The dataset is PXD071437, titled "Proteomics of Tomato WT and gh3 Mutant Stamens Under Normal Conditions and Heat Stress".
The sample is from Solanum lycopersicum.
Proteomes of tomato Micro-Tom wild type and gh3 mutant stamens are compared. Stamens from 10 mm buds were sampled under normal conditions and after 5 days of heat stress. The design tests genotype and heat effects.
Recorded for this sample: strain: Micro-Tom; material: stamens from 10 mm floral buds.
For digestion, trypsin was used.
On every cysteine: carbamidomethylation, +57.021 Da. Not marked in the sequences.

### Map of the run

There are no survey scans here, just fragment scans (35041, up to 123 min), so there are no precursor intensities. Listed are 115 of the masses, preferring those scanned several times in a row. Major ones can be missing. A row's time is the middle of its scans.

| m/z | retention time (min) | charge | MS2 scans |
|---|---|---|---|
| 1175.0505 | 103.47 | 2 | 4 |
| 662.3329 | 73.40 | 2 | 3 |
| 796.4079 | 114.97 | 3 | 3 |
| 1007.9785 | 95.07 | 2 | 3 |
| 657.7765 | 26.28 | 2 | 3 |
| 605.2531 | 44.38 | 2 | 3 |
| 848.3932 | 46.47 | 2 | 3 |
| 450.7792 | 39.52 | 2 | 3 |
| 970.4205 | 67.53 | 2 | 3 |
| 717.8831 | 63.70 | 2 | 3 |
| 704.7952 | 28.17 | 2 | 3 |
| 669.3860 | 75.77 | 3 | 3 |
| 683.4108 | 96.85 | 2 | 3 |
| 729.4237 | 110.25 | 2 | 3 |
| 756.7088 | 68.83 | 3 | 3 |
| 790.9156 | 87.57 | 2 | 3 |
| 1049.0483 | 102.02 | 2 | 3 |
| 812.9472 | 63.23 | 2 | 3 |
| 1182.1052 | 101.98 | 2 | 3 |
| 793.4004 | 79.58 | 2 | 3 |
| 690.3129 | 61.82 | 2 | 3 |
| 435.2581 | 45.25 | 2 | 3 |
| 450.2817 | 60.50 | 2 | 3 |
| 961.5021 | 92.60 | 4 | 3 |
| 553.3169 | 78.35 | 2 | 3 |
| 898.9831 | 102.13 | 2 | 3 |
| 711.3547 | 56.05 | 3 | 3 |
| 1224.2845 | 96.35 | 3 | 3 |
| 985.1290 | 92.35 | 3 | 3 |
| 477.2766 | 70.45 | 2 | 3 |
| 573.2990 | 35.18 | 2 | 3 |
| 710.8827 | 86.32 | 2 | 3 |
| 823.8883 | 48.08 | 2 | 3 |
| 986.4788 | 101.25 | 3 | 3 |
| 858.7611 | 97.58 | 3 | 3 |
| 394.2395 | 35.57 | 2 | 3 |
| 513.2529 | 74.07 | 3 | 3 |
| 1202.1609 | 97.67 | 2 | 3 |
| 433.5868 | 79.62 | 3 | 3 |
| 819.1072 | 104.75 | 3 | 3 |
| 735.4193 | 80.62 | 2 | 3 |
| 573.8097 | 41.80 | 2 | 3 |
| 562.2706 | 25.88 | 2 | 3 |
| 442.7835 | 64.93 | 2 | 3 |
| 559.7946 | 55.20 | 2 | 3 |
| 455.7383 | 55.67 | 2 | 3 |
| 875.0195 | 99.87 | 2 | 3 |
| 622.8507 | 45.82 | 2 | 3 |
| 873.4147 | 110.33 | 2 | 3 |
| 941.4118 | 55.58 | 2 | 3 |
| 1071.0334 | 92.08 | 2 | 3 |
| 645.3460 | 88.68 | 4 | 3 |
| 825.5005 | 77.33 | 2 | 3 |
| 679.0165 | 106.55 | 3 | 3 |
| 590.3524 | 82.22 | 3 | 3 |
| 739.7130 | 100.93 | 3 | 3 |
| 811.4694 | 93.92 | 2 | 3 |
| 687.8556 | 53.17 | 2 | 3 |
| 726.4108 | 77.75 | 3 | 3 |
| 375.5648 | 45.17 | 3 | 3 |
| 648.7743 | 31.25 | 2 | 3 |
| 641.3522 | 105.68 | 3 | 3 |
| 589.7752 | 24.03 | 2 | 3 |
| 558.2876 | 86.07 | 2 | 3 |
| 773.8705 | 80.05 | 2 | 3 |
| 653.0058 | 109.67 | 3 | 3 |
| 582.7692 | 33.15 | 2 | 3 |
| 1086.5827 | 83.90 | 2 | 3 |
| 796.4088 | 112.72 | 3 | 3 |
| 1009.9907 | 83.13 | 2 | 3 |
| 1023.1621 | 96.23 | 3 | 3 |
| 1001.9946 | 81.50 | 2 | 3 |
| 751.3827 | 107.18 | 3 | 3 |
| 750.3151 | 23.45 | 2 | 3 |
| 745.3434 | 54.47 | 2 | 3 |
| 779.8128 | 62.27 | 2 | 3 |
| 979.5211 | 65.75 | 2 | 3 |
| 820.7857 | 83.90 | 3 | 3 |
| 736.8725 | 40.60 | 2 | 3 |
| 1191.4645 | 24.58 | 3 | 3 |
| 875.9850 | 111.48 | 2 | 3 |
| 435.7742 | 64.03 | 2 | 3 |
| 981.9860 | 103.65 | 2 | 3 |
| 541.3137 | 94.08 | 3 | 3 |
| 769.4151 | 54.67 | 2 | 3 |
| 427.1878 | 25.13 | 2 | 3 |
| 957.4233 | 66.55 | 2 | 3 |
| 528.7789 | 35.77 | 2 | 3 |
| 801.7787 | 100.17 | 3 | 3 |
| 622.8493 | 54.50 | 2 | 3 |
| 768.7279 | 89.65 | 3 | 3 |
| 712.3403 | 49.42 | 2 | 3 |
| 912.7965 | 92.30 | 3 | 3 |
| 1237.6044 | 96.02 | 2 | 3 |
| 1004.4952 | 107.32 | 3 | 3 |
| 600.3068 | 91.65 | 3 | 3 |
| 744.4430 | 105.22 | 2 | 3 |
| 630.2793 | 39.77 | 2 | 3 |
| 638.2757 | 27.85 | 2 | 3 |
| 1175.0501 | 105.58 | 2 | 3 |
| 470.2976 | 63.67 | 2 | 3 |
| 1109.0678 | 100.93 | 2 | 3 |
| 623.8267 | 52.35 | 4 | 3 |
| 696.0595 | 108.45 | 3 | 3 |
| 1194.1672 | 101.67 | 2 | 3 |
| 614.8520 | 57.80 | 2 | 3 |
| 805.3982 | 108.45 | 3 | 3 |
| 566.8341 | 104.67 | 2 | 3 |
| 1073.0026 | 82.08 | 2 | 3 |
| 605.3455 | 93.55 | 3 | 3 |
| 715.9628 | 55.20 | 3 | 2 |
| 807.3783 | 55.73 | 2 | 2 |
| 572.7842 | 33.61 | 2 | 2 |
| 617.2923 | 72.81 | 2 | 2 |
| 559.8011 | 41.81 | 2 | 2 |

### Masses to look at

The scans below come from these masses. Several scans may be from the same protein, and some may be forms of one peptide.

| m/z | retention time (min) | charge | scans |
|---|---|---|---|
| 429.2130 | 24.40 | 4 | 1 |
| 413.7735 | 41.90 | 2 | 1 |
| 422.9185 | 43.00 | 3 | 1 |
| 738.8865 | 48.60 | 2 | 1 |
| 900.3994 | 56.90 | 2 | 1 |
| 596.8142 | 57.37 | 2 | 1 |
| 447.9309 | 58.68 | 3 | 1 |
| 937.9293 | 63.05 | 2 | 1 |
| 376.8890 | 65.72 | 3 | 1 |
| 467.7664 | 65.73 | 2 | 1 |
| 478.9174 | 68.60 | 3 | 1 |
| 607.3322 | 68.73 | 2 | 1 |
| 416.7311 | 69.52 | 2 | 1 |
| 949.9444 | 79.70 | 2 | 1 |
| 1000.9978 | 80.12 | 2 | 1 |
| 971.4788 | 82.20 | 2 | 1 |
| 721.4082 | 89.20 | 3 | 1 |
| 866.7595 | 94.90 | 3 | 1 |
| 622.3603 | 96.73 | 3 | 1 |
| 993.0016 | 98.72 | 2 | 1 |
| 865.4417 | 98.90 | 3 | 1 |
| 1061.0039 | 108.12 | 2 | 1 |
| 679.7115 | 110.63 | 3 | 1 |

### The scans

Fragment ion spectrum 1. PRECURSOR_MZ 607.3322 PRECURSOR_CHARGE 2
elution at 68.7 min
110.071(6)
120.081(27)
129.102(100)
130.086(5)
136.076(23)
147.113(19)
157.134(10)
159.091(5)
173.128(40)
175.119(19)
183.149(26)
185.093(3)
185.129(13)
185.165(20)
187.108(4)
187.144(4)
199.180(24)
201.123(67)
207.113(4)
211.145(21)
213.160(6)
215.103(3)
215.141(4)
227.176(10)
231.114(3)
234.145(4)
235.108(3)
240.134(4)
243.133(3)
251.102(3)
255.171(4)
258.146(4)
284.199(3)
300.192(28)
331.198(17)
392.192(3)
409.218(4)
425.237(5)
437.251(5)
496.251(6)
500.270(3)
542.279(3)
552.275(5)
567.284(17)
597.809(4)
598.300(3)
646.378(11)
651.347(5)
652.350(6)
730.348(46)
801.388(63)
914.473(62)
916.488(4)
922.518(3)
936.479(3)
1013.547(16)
Peptide candidates:
* SLVLAYASYAR, 99%
Annotated peaks: 201.123: b2; 801.388: y7; 914.473: y8; 730.348: y6; 173.128: a2; 300.192: b3; 136.076: imm Y; 185.165: int(LV-CO); 175.119: y1; 567.284: y5; 1013.547: y9; 185.129: int(LA); 157.134: int(LA-CO); 496.251: y4; 213.160: int(LV); 409.218: y3; 207.113: int(AY-CO); 251.102: int(SY); 284.199: int(VLA); 235.108: int(AY); 392.192: y3-NH3

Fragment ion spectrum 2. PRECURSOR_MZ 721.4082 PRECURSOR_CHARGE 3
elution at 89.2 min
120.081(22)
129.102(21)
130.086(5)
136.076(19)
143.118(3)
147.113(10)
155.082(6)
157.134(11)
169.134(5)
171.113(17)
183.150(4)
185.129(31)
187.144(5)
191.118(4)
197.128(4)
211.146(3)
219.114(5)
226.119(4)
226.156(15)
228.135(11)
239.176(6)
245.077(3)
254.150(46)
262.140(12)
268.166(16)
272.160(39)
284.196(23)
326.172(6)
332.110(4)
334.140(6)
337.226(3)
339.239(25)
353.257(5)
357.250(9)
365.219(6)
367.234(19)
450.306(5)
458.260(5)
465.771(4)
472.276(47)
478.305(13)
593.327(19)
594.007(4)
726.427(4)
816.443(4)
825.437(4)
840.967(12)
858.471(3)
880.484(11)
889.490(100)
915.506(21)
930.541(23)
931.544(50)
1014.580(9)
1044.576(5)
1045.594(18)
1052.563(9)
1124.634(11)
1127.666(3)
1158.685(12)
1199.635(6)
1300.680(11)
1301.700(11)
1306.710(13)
Peptide candidates:
* LGTLPPGLITFYSTTKPLDK, 99%
Annotated peaks: 889.490: y8; 472.276: y4; 254.150: b3-H2O; 272.160: b3; 339.239: int(KPL); 284.196: int(GLI); 120.081: imm F; 129.102: y1-H2O; 367.234: b4-H2O; 136.076: imm Y; 171.113: b2; 268.166: int(PGL); 226.156: int(KP); 478.305: int(PPGLI); 840.967: y15²⁺; 262.140: y2; 1300.680: y11; 880.484: y16-H2O²⁺; 147.113: y1; 1052.563: y9; 1199.635: y10; 365.219: int(LPPG); 155.082: int(PG); 326.172: int(PLD); 130.086: y1-NH3; 183.150: int(LP-CO); 143.118: a2; 211.146: int(LP)

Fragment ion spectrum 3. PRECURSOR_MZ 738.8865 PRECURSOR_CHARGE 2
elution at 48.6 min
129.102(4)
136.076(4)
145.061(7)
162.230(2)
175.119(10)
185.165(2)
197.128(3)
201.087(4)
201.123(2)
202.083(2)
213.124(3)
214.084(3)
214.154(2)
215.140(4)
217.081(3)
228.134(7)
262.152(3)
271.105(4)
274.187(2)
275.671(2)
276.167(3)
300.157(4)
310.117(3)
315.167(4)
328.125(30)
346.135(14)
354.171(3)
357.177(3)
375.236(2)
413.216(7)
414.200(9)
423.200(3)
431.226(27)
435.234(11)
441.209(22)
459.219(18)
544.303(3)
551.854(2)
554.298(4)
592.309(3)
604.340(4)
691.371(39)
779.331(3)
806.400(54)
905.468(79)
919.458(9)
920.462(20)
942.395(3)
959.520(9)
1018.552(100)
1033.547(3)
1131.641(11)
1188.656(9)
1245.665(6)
Peptide candidates:
* SGSGGIIVDSGTAVTR, 99%
Annotated peaks: 1018.552: y10; 905.468: y9; 806.400: y8; 691.371: y7; 328.125: b5-H2O; 431.226: a6; 441.209: b6-H2O; 459.219: b6; 346.135: b5; 1131.641: y11; 175.119: y1; 1188.656: y12; 228.134: int(GGI); 145.061: b2; 271.105: b4-H2O; 604.340: y6; 315.167: int(SGGI); 554.298: b7-H2O; 214.084: b3-H2O; 276.167: y2; 375.236: y3; 202.083: int(GSG); 201.123: int(VT)

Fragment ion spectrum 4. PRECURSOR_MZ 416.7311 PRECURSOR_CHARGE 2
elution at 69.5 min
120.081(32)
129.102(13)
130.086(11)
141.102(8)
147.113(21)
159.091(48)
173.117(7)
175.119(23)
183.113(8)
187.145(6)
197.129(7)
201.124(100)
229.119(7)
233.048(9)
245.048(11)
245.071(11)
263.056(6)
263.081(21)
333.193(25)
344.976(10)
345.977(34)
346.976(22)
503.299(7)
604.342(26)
Peptide candidates:
* DLTGLWK, 80%
Annotated peaks: 201.124: a2; 159.091: imm W; 604.342: y5; 333.193: y2; 147.113: y1; 129.102: y1-H2O; 130.086: y1-NH3; 503.299: y4; 229.119: b2

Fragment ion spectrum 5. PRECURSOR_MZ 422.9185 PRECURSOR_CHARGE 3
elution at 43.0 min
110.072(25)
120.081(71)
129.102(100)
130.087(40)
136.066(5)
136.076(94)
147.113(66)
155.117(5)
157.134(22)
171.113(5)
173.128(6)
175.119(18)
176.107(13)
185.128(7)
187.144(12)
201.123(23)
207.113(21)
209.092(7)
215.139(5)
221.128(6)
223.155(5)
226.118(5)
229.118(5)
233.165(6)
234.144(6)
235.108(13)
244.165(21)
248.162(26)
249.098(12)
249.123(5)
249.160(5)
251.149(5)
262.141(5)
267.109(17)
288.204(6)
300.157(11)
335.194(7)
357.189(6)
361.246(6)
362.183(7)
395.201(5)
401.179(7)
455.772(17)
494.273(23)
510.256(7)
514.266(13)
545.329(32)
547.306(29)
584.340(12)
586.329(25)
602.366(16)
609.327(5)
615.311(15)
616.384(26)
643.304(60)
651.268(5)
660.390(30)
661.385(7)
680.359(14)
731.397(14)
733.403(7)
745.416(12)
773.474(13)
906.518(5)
Peptide candidates:
* VKEHILGELTK, 99%
Annotated peaks: 129.102: y1-H2O; 147.113: y1; 130.087: y1-NH3; 660.390: y6; 547.306: y5; 248.162: y2; 110.072: imm H; 494.273: b4; 455.772: y8²⁺; 773.474: y7; 584.340: y10²⁺; 300.157: int(LGE); 361.246: y3; 906.518: b8

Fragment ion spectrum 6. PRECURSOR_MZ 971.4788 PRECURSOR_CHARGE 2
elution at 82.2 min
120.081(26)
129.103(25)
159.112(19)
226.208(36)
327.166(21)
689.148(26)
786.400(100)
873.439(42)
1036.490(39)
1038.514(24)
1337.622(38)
Peptide candidates:
* SVTGFLSDVYSPAADEVGK, 60%
Annotated peaks: 786.400: y8; 873.439: y9; 1036.490: y10; 1337.622: y13; 120.081: imm F; 129.103: y1-H2O; 327.166: b4-H2O; 159.112: a2

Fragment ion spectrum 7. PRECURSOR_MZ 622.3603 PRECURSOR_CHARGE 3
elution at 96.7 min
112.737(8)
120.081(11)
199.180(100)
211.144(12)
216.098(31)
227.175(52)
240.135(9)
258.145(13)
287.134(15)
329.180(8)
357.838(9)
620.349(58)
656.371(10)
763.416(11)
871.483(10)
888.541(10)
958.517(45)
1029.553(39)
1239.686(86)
Peptide candidates:
* LILSGAAPLASHVEAFLR, 90%
Annotated peaks: 199.180: a2; 1239.686: y11; 620.349: y11²⁺; 227.175: b2; 958.517: y8; 1029.553: y9; 216.098: int(SGA); 287.134: int(SGAA); 258.145: int(LSG); 211.144: int(PL); 763.416: y15²⁺; 120.081: imm F; 871.483: y7; 240.135: int(AAP)

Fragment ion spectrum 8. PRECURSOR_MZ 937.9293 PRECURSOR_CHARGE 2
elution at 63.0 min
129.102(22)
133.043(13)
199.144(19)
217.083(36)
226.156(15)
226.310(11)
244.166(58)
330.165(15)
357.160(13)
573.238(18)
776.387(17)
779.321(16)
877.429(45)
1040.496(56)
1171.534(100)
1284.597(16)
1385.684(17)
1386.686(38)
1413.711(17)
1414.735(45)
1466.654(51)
Peptide candidates:
* TDICTIMYTSGTTGEPK, 99%
Annotated peaks: 1171.534: y11; 244.166: y2; 1040.496: y10; 877.429: y9; 217.083: b2; 129.102: y1-H2O; 573.238: b5-H2O; 1385.684: y13; 776.387: y8; 1284.597: y12; 226.156: y2-H2O; 330.165: b3; 133.043: imm C(cam)

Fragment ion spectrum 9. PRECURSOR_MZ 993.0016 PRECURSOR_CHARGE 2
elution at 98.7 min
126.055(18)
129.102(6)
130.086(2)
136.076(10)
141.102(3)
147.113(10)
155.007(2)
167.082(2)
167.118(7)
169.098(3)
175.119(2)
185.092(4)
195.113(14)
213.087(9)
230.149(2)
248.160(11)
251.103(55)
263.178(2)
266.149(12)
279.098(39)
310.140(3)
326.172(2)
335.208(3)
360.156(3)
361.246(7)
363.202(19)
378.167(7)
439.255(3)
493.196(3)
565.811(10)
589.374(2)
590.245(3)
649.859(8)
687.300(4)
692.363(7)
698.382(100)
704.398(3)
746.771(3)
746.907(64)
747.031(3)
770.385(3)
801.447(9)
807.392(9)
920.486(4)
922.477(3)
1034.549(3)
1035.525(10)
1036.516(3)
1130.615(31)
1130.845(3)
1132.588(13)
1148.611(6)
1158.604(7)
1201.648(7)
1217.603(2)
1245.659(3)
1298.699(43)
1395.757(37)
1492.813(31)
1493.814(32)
Peptide candidates:
* DYVDPPPAPLLDMAELTK, 99%
Annotated peaks: 698.382: y13²⁺; 746.907: y14²⁺; 251.103: a2; 1298.699: y12; 279.098: b2; 1395.757: y13; 1493.814: y14 isotope; 1492.813: y14; 1130.615: y10; 363.202: int(PPPA); 195.113: int(PP); 266.149: int(PPA); 248.160: y2; 565.811: y10²⁺; 136.076: imm Y; 147.113: y1; 213.087: int(DP); 807.392: y7; 649.859: y12²⁺; 167.118: int(PP-CO); 1201.648: y11; 378.167: b3; 692.363: y6; 361.246: y3; 129.102: y1-H2O; 185.092: int(DP-CO); 687.300: b6; 920.486: y8; 310.140: int(DPP); 141.102: int(PA-CO); 493.196: b4; 169.098: int(PA); 360.156: b3-H2O; 439.255: int(PLLD); 590.245: b5; 589.374: int(PPAPLL); 230.149: y2-H2O; 130.086: y1-NH3

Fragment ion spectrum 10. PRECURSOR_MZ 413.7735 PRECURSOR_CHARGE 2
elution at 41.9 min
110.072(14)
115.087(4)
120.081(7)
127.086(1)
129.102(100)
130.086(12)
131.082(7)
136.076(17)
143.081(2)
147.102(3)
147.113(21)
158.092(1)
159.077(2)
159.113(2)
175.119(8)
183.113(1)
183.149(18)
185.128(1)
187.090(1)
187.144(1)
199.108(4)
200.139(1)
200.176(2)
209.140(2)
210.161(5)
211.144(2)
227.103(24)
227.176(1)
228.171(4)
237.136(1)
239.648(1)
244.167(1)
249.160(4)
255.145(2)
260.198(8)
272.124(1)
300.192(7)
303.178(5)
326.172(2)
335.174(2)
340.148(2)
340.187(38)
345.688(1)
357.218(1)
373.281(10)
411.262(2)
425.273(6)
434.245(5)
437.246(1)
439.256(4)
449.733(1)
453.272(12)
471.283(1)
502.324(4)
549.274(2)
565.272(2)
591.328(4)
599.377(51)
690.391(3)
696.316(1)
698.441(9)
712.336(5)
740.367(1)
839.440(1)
Peptide candidates:
* KVPELLK, 99%
Annotated peaks: 129.102: y1-H2O; 599.377: y5; 340.187: int(PEL); 147.113: y1; 130.086: y1-NH3; 453.272: int(PELL); 373.281: y3; 698.441: y6; 260.198: y2; 300.192: y5²⁺; 210.161: b2-H2O; 502.324: y4; 228.171: b2; 439.256: int(VPEL); 211.144: b2-NH3; 326.172: int(VPE); 200.176: a2

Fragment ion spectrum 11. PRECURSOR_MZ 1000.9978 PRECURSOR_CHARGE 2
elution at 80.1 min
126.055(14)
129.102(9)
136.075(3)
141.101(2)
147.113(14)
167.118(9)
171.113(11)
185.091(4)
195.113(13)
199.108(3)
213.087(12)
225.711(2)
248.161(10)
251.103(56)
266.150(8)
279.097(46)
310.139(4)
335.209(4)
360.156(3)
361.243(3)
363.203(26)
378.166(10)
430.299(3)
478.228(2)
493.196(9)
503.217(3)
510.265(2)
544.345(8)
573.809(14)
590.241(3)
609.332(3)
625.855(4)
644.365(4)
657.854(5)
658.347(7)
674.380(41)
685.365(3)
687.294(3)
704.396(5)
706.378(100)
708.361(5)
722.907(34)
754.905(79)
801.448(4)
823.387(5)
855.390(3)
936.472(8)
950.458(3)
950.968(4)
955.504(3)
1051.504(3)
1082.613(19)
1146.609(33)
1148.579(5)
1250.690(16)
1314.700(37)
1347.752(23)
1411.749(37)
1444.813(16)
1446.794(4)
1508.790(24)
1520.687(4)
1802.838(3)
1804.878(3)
Against scan 9, this peptide measures about 15.99 Da heavier. The peaks in common include scan 9's b2, b3, b4, b5, b6, y1, y2 and y3. Moved by the same mass, divided by the ion's charge: that scan's y6 to 708.361, y7 to 823.387, y8 to 936.472, y10 to 1146.609, y10²⁺ to 573.809.
Peptide candidates:
* DYVDPPPAPLLDM[Oxidation]AELTK, 99%
Annotated peaks: 706.378: y13²⁺; 754.905: y14²⁺; 251.103: a2; 279.097: b2; 674.380: y13-CH4SO²⁺; 1314.700: y12; 1411.749: y13; 722.907: y14-CH4SO²⁺; 1146.609: y10; 363.203: int(PPPA); 1347.752: y13-CH4SO; 1082.613: y10-CH4SO; 1444.813: y14-CH4SO; 573.809: y10²⁺; 147.113: y1; 195.113: int(PP); 213.087: int(DP); 378.166: b3; 248.161: y2; 493.196: b4; 129.102: y1-H2O; 167.118: int(PP-CO); 266.150: int(PPA); 936.472: y8; 823.387: y7; 708.361: y6; 657.854: y12²⁺; 185.091: int(DP-CO); 625.855: y12-CH4SO²⁺; 310.139: int(DPP); 644.365: y6-CH4SO; 136.075: imm Y; 609.332: y11²⁺; 360.156: b3-H2O; 590.241: b5; 855.390: b8; 361.243: y3; 687.294: b6

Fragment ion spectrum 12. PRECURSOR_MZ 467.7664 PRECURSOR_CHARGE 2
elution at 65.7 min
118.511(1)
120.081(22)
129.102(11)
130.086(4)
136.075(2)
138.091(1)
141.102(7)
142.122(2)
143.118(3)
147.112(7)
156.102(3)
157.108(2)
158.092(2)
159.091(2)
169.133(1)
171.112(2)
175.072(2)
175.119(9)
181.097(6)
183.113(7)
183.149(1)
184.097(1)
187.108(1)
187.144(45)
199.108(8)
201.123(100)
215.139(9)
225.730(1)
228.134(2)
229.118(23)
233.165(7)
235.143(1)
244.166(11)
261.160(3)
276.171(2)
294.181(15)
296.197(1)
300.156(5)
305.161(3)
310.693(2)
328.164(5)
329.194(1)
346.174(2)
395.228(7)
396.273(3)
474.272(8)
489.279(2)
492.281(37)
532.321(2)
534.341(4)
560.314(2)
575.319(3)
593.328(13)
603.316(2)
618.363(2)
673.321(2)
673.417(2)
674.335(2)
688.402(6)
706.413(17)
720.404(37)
Peptide candidates:
* DLLTPTFK, 99%
Annotated peaks: 201.123: a2; 187.144: int(LT-CO); 492.281: y4; 229.118: b2; 120.081: imm F; 706.413: y6; 294.181: y2; 593.328: y5; 129.102: y1-H2O; 215.139: int(LT); 474.272: y4-H2O; 199.108: int(TP); 395.228: y3; 147.112: y1; 688.402: y6-H2O; 181.097: int(TP-H2O); 300.156: int(TPT); 328.164: int(PTF-H2O); 130.086: y1-NH3; 575.319: y5-H2O; 171.112: int(TP-CO); 346.174: int(PTF); 276.171: y2-H2O

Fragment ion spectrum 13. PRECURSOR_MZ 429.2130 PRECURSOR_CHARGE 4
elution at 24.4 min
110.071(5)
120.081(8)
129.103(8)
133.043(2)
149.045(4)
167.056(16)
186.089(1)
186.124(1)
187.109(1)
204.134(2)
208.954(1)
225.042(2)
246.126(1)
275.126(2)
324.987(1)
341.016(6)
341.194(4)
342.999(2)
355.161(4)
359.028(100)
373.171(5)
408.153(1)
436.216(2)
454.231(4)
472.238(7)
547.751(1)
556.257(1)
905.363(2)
Peptide candidates:
* [Acetyl]-SKDVIEEGQAHHHGK, 90%
Annotated peaks: 129.103: y1-H2O; 472.238: b4; 110.071: imm H; 373.171: b3; 355.161: b3-H2O; 454.231: b4-H2O; 341.194: y3; 204.134: y2; 436.216: y8²⁺; 556.257: y10-H2O²⁺; 187.109: y2-NH3; 186.124: y2-H2O

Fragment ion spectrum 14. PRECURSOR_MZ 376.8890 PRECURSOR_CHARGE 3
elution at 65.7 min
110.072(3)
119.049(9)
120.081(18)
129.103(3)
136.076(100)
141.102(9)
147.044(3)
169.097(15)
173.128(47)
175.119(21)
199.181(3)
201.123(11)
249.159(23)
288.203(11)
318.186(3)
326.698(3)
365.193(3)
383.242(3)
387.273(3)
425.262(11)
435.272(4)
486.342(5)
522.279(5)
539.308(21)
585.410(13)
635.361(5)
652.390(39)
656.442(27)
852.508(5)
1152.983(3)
Peptide candidates:
* YLSILNHIR, 95%
Annotated peaks: 136.076: imm Y; 173.128: int(LS-CO); 652.390: y5; 249.159: a2; 175.119: y1; 539.308: y4; 201.123: int(LS); 288.203: y2; 425.262: y3; 852.508: y7; 635.361: y5-NH3; 522.279: y4-NH3; 365.193: int(LNH); 326.698: y5²⁺; 318.186: y5-NH3²⁺; 110.072: imm H; 383.242: y6²⁺

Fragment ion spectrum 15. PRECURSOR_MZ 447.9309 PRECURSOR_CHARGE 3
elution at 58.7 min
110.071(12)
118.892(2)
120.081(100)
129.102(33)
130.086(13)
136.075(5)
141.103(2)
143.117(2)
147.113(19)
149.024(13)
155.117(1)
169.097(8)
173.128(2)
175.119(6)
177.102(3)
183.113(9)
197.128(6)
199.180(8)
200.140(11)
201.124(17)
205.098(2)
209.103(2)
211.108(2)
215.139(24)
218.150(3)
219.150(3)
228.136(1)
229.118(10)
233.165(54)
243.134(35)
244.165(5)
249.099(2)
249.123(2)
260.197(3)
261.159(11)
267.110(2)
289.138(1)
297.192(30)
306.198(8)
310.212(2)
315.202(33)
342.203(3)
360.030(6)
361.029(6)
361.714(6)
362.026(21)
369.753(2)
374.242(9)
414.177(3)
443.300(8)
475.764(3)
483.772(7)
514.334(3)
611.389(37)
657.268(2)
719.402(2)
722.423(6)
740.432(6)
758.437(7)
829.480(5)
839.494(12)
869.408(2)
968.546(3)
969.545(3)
Peptide candidates:
* FIIEVEPAKPAK, 99%
Annotated peaks: 120.081: imm F; 233.165: a2; 611.389: y6; 243.134: int(IE); 129.102: y1-H2O; 315.202: y3; 297.192: y3-H2O; 215.139: int(IE-CO); 147.113: y1; 201.124: y2-NH3; 130.086: y1-NH3; 839.494: y8; 200.140: y2-H2O; 261.159: b2; 229.118: int(EV); 374.242: b3; 306.198: y6²⁺; 443.300: y4; 169.097: int(PA); 722.423: y7-H2O; 740.432: y7; 361.714: y7-H2O²⁺; 342.203: int(IEV); 969.545: y9 isotope; 968.546: y9; 475.764: y9-H2O²⁺; 218.150: y2; 514.334: y5; 211.108: int(EV-H2O); 141.103: int(PA-CO)

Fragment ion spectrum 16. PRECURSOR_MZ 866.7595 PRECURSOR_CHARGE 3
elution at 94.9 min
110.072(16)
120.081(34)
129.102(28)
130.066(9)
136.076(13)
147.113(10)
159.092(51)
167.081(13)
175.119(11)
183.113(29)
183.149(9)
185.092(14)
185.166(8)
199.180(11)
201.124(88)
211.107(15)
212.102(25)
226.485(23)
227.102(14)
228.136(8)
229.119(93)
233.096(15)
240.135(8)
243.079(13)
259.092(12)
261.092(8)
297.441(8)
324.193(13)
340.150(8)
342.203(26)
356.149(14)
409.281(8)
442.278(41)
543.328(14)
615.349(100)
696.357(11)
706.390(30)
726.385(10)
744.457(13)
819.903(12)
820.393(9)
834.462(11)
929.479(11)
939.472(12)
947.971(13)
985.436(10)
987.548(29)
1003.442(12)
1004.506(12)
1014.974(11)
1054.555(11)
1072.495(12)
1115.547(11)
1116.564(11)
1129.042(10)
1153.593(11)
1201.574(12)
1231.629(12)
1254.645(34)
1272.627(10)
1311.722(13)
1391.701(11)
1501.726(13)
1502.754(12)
Peptide candidates:
* EVLIDGWFHTGDIGEWQPNGSLK, 90%
Annotated peaks: 615.349: y6; 229.119: b2; 201.124: a2; 159.092: imm W; 120.081: imm F; 129.102: y1-H2O; 342.203: b3; 212.102: int(PN); 110.072: imm H; 211.107: b2-H2O; 324.193: b3-H2O; 1501.726: y14; 819.903: y15²⁺; 1072.495: y19²⁺; 1115.547: y10; 1014.974: y18²⁺; 929.479: y8; 147.113: y1; 726.385: y7-NH3; 1129.042: y20²⁺

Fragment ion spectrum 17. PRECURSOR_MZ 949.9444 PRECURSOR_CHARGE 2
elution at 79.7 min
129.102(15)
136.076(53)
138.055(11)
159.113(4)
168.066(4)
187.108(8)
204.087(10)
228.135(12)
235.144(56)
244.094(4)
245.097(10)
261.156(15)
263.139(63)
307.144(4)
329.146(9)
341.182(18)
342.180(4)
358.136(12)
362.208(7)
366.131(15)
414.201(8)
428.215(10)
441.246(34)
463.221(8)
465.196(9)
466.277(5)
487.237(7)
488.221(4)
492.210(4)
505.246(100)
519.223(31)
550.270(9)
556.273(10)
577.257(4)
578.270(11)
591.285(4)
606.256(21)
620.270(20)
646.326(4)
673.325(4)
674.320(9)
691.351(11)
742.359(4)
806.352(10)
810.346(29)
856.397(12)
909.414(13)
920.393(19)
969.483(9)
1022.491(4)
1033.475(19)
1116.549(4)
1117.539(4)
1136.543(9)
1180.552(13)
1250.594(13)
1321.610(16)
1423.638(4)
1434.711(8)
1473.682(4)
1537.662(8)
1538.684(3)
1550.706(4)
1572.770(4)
Peptide candidates:
* VSYDLANNLVGFSPDKC, 90%
Annotated peaks: 136.076: imm Y; 441.246: int(NNLV); 519.223: y4; 810.346: y7; 606.256: y5; 341.182: int(PDK); 1321.610: y12; 366.131: int(SYD); 1250.594: y11; 909.414: y8; 428.215: int(SPDK); 465.196: b4; 1136.543: y10; 414.201: int(DLAN); 1434.711: y13; 463.221: int(YDLA); 187.108: b2; 1022.491: y9; 342.180: int(NNL); 159.113: a2; 307.144: y2

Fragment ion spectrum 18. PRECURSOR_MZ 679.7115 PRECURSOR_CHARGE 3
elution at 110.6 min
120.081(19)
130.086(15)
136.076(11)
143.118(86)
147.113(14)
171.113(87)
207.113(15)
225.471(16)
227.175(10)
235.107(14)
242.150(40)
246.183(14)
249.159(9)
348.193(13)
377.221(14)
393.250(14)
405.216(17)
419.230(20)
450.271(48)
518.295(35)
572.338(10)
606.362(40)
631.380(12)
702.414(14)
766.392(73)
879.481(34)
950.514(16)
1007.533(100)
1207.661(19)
Peptide candidates:
* AVAYIIAQSLGAICGVGFVK, 99%
Annotated peaks: 1007.533: y10; 171.113: b2; 143.118: a2; 766.392: y7; 450.271: y4; 242.150: b3; 606.362: y6; 518.295: b5; 879.481: y8; 1207.661: y12; 120.081: imm F; 405.216: b4; 950.514: y9; 130.086: y1-NH3; 207.113: int(AY-CO); 702.414: b7; 393.250: y3; 235.107: int(AY); 147.113: y1; 377.221: a4; 246.183: y2; 348.193: int(AYI); 631.380: b6; 136.076: imm Y; 227.175: int(II)

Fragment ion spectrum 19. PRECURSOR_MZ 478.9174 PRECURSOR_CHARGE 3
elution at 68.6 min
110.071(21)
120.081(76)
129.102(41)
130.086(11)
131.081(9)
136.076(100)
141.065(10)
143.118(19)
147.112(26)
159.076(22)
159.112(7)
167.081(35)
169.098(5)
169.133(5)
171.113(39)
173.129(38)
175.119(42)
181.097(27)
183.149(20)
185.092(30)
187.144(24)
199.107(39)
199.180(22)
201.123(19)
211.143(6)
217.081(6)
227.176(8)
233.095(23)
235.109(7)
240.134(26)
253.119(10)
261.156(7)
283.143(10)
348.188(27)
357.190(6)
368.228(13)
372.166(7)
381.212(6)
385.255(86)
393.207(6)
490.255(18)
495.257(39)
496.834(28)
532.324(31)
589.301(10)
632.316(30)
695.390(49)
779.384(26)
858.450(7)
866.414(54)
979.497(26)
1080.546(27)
Peptide candidates:
* ASVPTLSFHFSGGK, 99%
Annotated peaks: 120.081: imm F; 866.414: y8; 129.102: y1-H2O; 495.257: y5; 632.316: y6; 1080.546: y10; 348.188: y4; 779.384: y7; 147.112: y1; 240.134: b3-H2O; 979.497: y9; 159.076: b2; 110.071: imm H; 490.255: y9²⁺; 130.086: y1-NH3; 589.301: y11²⁺; 141.065: b2-H2O; 131.081: y3²⁺; 261.156: y3; 372.166: int(SFH); 393.207: y11³⁺

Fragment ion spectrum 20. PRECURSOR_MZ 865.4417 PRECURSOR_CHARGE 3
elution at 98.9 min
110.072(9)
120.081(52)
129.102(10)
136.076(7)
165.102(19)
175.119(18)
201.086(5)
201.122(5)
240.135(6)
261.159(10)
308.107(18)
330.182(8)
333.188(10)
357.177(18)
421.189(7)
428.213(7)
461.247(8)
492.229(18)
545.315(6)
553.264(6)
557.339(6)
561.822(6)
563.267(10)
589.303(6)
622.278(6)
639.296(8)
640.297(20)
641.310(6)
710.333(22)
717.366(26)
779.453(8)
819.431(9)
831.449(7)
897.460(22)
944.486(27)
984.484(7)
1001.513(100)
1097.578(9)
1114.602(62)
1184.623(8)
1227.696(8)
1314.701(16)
Peptide candidates:
* FCLAFAPTDGSLSIIGNIQQQGTR, 99%
Annotated peaks: 1001.513: y9; 1114.602: y10; 120.081: imm F; 944.486: y8; 717.366: y6; 710.333: b6; 308.107: b2; 492.229: b4; 175.119: y1; 1314.701: y12; 333.188: y3; 1097.578: y10-NH3; 1227.696: y11; 639.296: b5; 461.247: y4; 984.484: y9-NH3; 421.189: b3; 589.303: y5; 201.122: int(SL)

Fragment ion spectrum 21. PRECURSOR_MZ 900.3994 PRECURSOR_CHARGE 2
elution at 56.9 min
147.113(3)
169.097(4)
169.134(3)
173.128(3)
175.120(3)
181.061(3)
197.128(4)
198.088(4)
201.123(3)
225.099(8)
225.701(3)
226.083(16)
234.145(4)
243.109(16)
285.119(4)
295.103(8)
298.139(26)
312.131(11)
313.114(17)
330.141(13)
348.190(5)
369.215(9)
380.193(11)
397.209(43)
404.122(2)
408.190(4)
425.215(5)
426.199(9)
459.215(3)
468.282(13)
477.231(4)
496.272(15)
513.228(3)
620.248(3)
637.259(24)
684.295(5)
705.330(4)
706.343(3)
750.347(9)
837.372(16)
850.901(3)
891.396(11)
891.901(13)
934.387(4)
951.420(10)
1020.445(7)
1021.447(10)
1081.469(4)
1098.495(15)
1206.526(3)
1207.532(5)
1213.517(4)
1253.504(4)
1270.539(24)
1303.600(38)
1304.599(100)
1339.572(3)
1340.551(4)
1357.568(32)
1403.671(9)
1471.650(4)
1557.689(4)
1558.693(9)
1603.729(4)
Peptide candidates:
* QNSLSGDFNSLCENSK, 99%
Annotated peaks: 1357.568: y12; 1270.539: y11; 637.259: y5; 313.114: b3-NH3; 837.372: y7; 243.109: b2; 226.083: b2-NH3; 1098.495: y9; 330.141: b3; 891.901: p-H2O²⁺ isotope; 312.131: b3-H2O; 891.396: p-H2O²⁺; 951.420: y8; 426.199: b4-NH3; 750.347: y6; 225.099: b2-H2O; 425.215: b4-H2O; 348.190: y3; 684.295: b7-H2O; 477.231: y4; 1340.551: y12-NH3; 1557.689: y14; 1253.504: y11-NH3; 1213.517: y10; 1081.469: y9-NH3; 234.145: y2; 934.387: y8-NH3; 201.123: int(SL); 513.228: b5-NH3; 1339.572: y12-H2O; 147.113: y1; 459.215: y4-H2O; 173.128: int(SL-CO); 404.122: int(CEN)

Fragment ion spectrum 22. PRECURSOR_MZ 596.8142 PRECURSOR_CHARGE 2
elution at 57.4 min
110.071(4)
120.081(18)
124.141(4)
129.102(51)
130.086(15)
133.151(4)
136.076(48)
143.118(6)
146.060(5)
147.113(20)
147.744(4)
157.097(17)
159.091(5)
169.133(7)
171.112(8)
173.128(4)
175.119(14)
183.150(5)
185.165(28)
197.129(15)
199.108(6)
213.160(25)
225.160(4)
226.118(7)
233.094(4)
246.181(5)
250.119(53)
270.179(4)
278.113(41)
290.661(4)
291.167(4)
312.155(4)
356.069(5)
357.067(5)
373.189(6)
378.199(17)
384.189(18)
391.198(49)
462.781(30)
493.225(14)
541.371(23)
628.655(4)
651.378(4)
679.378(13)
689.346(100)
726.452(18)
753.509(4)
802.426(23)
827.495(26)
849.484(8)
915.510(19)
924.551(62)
Peptide candidates:
* NYLIPVDSSGK, 99%
Annotated peaks: 689.346: y7; 250.119: a2; 129.102: y1-H2O; 391.198: b3; 136.076: imm Y; 278.113: b2; 802.426: y8; 147.113: y1; 915.510: y9; 378.199: y4; 130.086: y1-NH3; 197.129: int(PV); 493.225: y5; 169.133: int(PV-CO); 373.189: b3-H2O; 312.155: int(PVD); 291.167: y3
Probable second peptide in the scan: GVLPTGQPVVVK, charge 2, m/z 597.37; its peaks: 157.097: b2; 246.181: y2; 270.179: b3; 541.371: y5; 726.452: y7; 827.495: y8; 849.484: b9; 924.551: y9

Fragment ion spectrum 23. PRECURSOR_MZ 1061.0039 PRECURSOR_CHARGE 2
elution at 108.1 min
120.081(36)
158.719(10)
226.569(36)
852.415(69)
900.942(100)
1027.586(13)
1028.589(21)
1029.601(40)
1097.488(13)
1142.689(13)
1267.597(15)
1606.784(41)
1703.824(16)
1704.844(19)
Peptide candidates:
* DGFPPPIEGLNSCWDIFR selected as M+1, 90%
Annotated peaks: 900.942: y15²⁺; 852.415: y14²⁺; 1606.784: y13; 120.081: imm F; 1703.824: y14; 1267.597: y10; 1097.488: y8

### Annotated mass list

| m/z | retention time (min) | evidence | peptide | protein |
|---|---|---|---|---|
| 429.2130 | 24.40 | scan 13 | [Acetyl]-SKDVIEEGQAHHHGK | PIP2-9 |
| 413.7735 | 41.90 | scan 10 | KVPELLK | Long-chain-fatty-acid--CoA ligase (A0A3Q7IF77) |
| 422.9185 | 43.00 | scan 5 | VKEHILGELTK | Long-chain-fatty-acid--CoA ligase (A0A3Q7IF77) |
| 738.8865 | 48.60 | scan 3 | SGSGGIIVDSGTAVTR | Peptidase A1 domain-containing protein (A0A3Q7FT62) |
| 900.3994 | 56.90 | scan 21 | QNSLSGDFNSLCENSK | Long-chain-fatty-acid--CoA ligase (A0A3Q7IF77) |
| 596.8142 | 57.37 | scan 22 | NYLIPVDSSGK | Peptidase A1 domain-containing protein (A0A3Q7FT62) |
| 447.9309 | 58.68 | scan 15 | FIIEVEPAKPAK | Long-chain-fatty-acid--CoA ligase (A0A3Q7IF77) |
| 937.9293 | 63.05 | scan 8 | TDICTIMYTSGTTGEPK | Long-chain-fatty-acid--CoA ligase (A0A3Q7IF77) |
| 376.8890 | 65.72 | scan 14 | YLSILNHIR | Hexosyltransferase (A0A3Q7H582) |
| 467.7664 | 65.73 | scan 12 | DLLTPTFK | Long-chain-fatty-acid--CoA ligase (A0A3Q7IF77) |
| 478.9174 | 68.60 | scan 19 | ASVPTLSFHFSGGK | Peptidase A1 domain-containing protein (A0A3Q7FT62) |
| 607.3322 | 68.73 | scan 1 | SLVLAYASYAR | Hexosyltransferase (A0A3Q7H582) |
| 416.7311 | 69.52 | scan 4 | DLTGLWK (uncertain) | Hexosyltransferase (A0A3Q7H582), if the peptide is right |
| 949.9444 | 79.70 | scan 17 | VSYDLANNLVGFSPDKC | Peptidase A1 domain-containing protein (A0A3Q7FT62) |
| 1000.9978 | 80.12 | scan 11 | DYVDPPPAPLLDM[Oxidation]AELTK | PIP2-9 |
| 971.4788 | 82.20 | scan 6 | SVTGFLSDVYSPAADEVGK (uncertain) | RNA helicase (A0A3Q7IHN6), if the peptide is right |
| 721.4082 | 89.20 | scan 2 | LGTLPPGLITFYSTTKPLDK | Hexosyltransferase (A0A3Q7H582) |
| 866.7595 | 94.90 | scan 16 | EVLIDGWFHTGDIGEWQPNGSLK | Long-chain-fatty-acid--CoA ligase (A0A3Q7IF77) |
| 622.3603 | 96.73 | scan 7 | LILSGAAPLASHVEAFLR | a variant or close relative of Long-chain-fatty-acid--CoA ligase (A0A3Q7IF77) |
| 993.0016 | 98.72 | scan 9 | DYVDPPPAPLLDMAELTK | PIP2-9 |
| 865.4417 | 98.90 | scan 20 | FCLAFAPTDGSLSIIGNIQQQGTR | Peptidase A1 domain-containing protein (A0A3Q7FT62) |
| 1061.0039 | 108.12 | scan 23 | DGFPPPIEGLNSCWDIFR selected as M+1 | Long-chain-fatty-acid--CoA ligase (A0A3Q7IF77) |
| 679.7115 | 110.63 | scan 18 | AVAYIIAQSLGAICGVGFVK | PIP2-9 |

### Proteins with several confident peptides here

- Scans 1, 2 and 14: 3 peptides of Hexosyltransferase (LOC101250314, A0A3Q7H582). These scans cover residues 90-100, 357-365 and 475-494 of its 557 residues. Scan 4 may belong here too.
- Scans 3, 17, 19, 20 and 22: 5 peptides of Peptidase A1 domain-containing protein (A0A3Q7FT62). These scans cover residues 358-373, 414-427 and 435-486 of its 486 residues.
- Scans 5, 7, 8, 10, 12, 15, 16, 21 and 23: 9 peptides of Long-chain-fatty-acid--CoA ligase (A0A3Q7IF77) or of its close relatives.
- Scans 9, 11, 13 and 18: 3 peptides of Aquaporin PIP2-9 (PIP2-9, K4D1F3). These scans cover residues 2-34 and 121-140 of its 283 residues.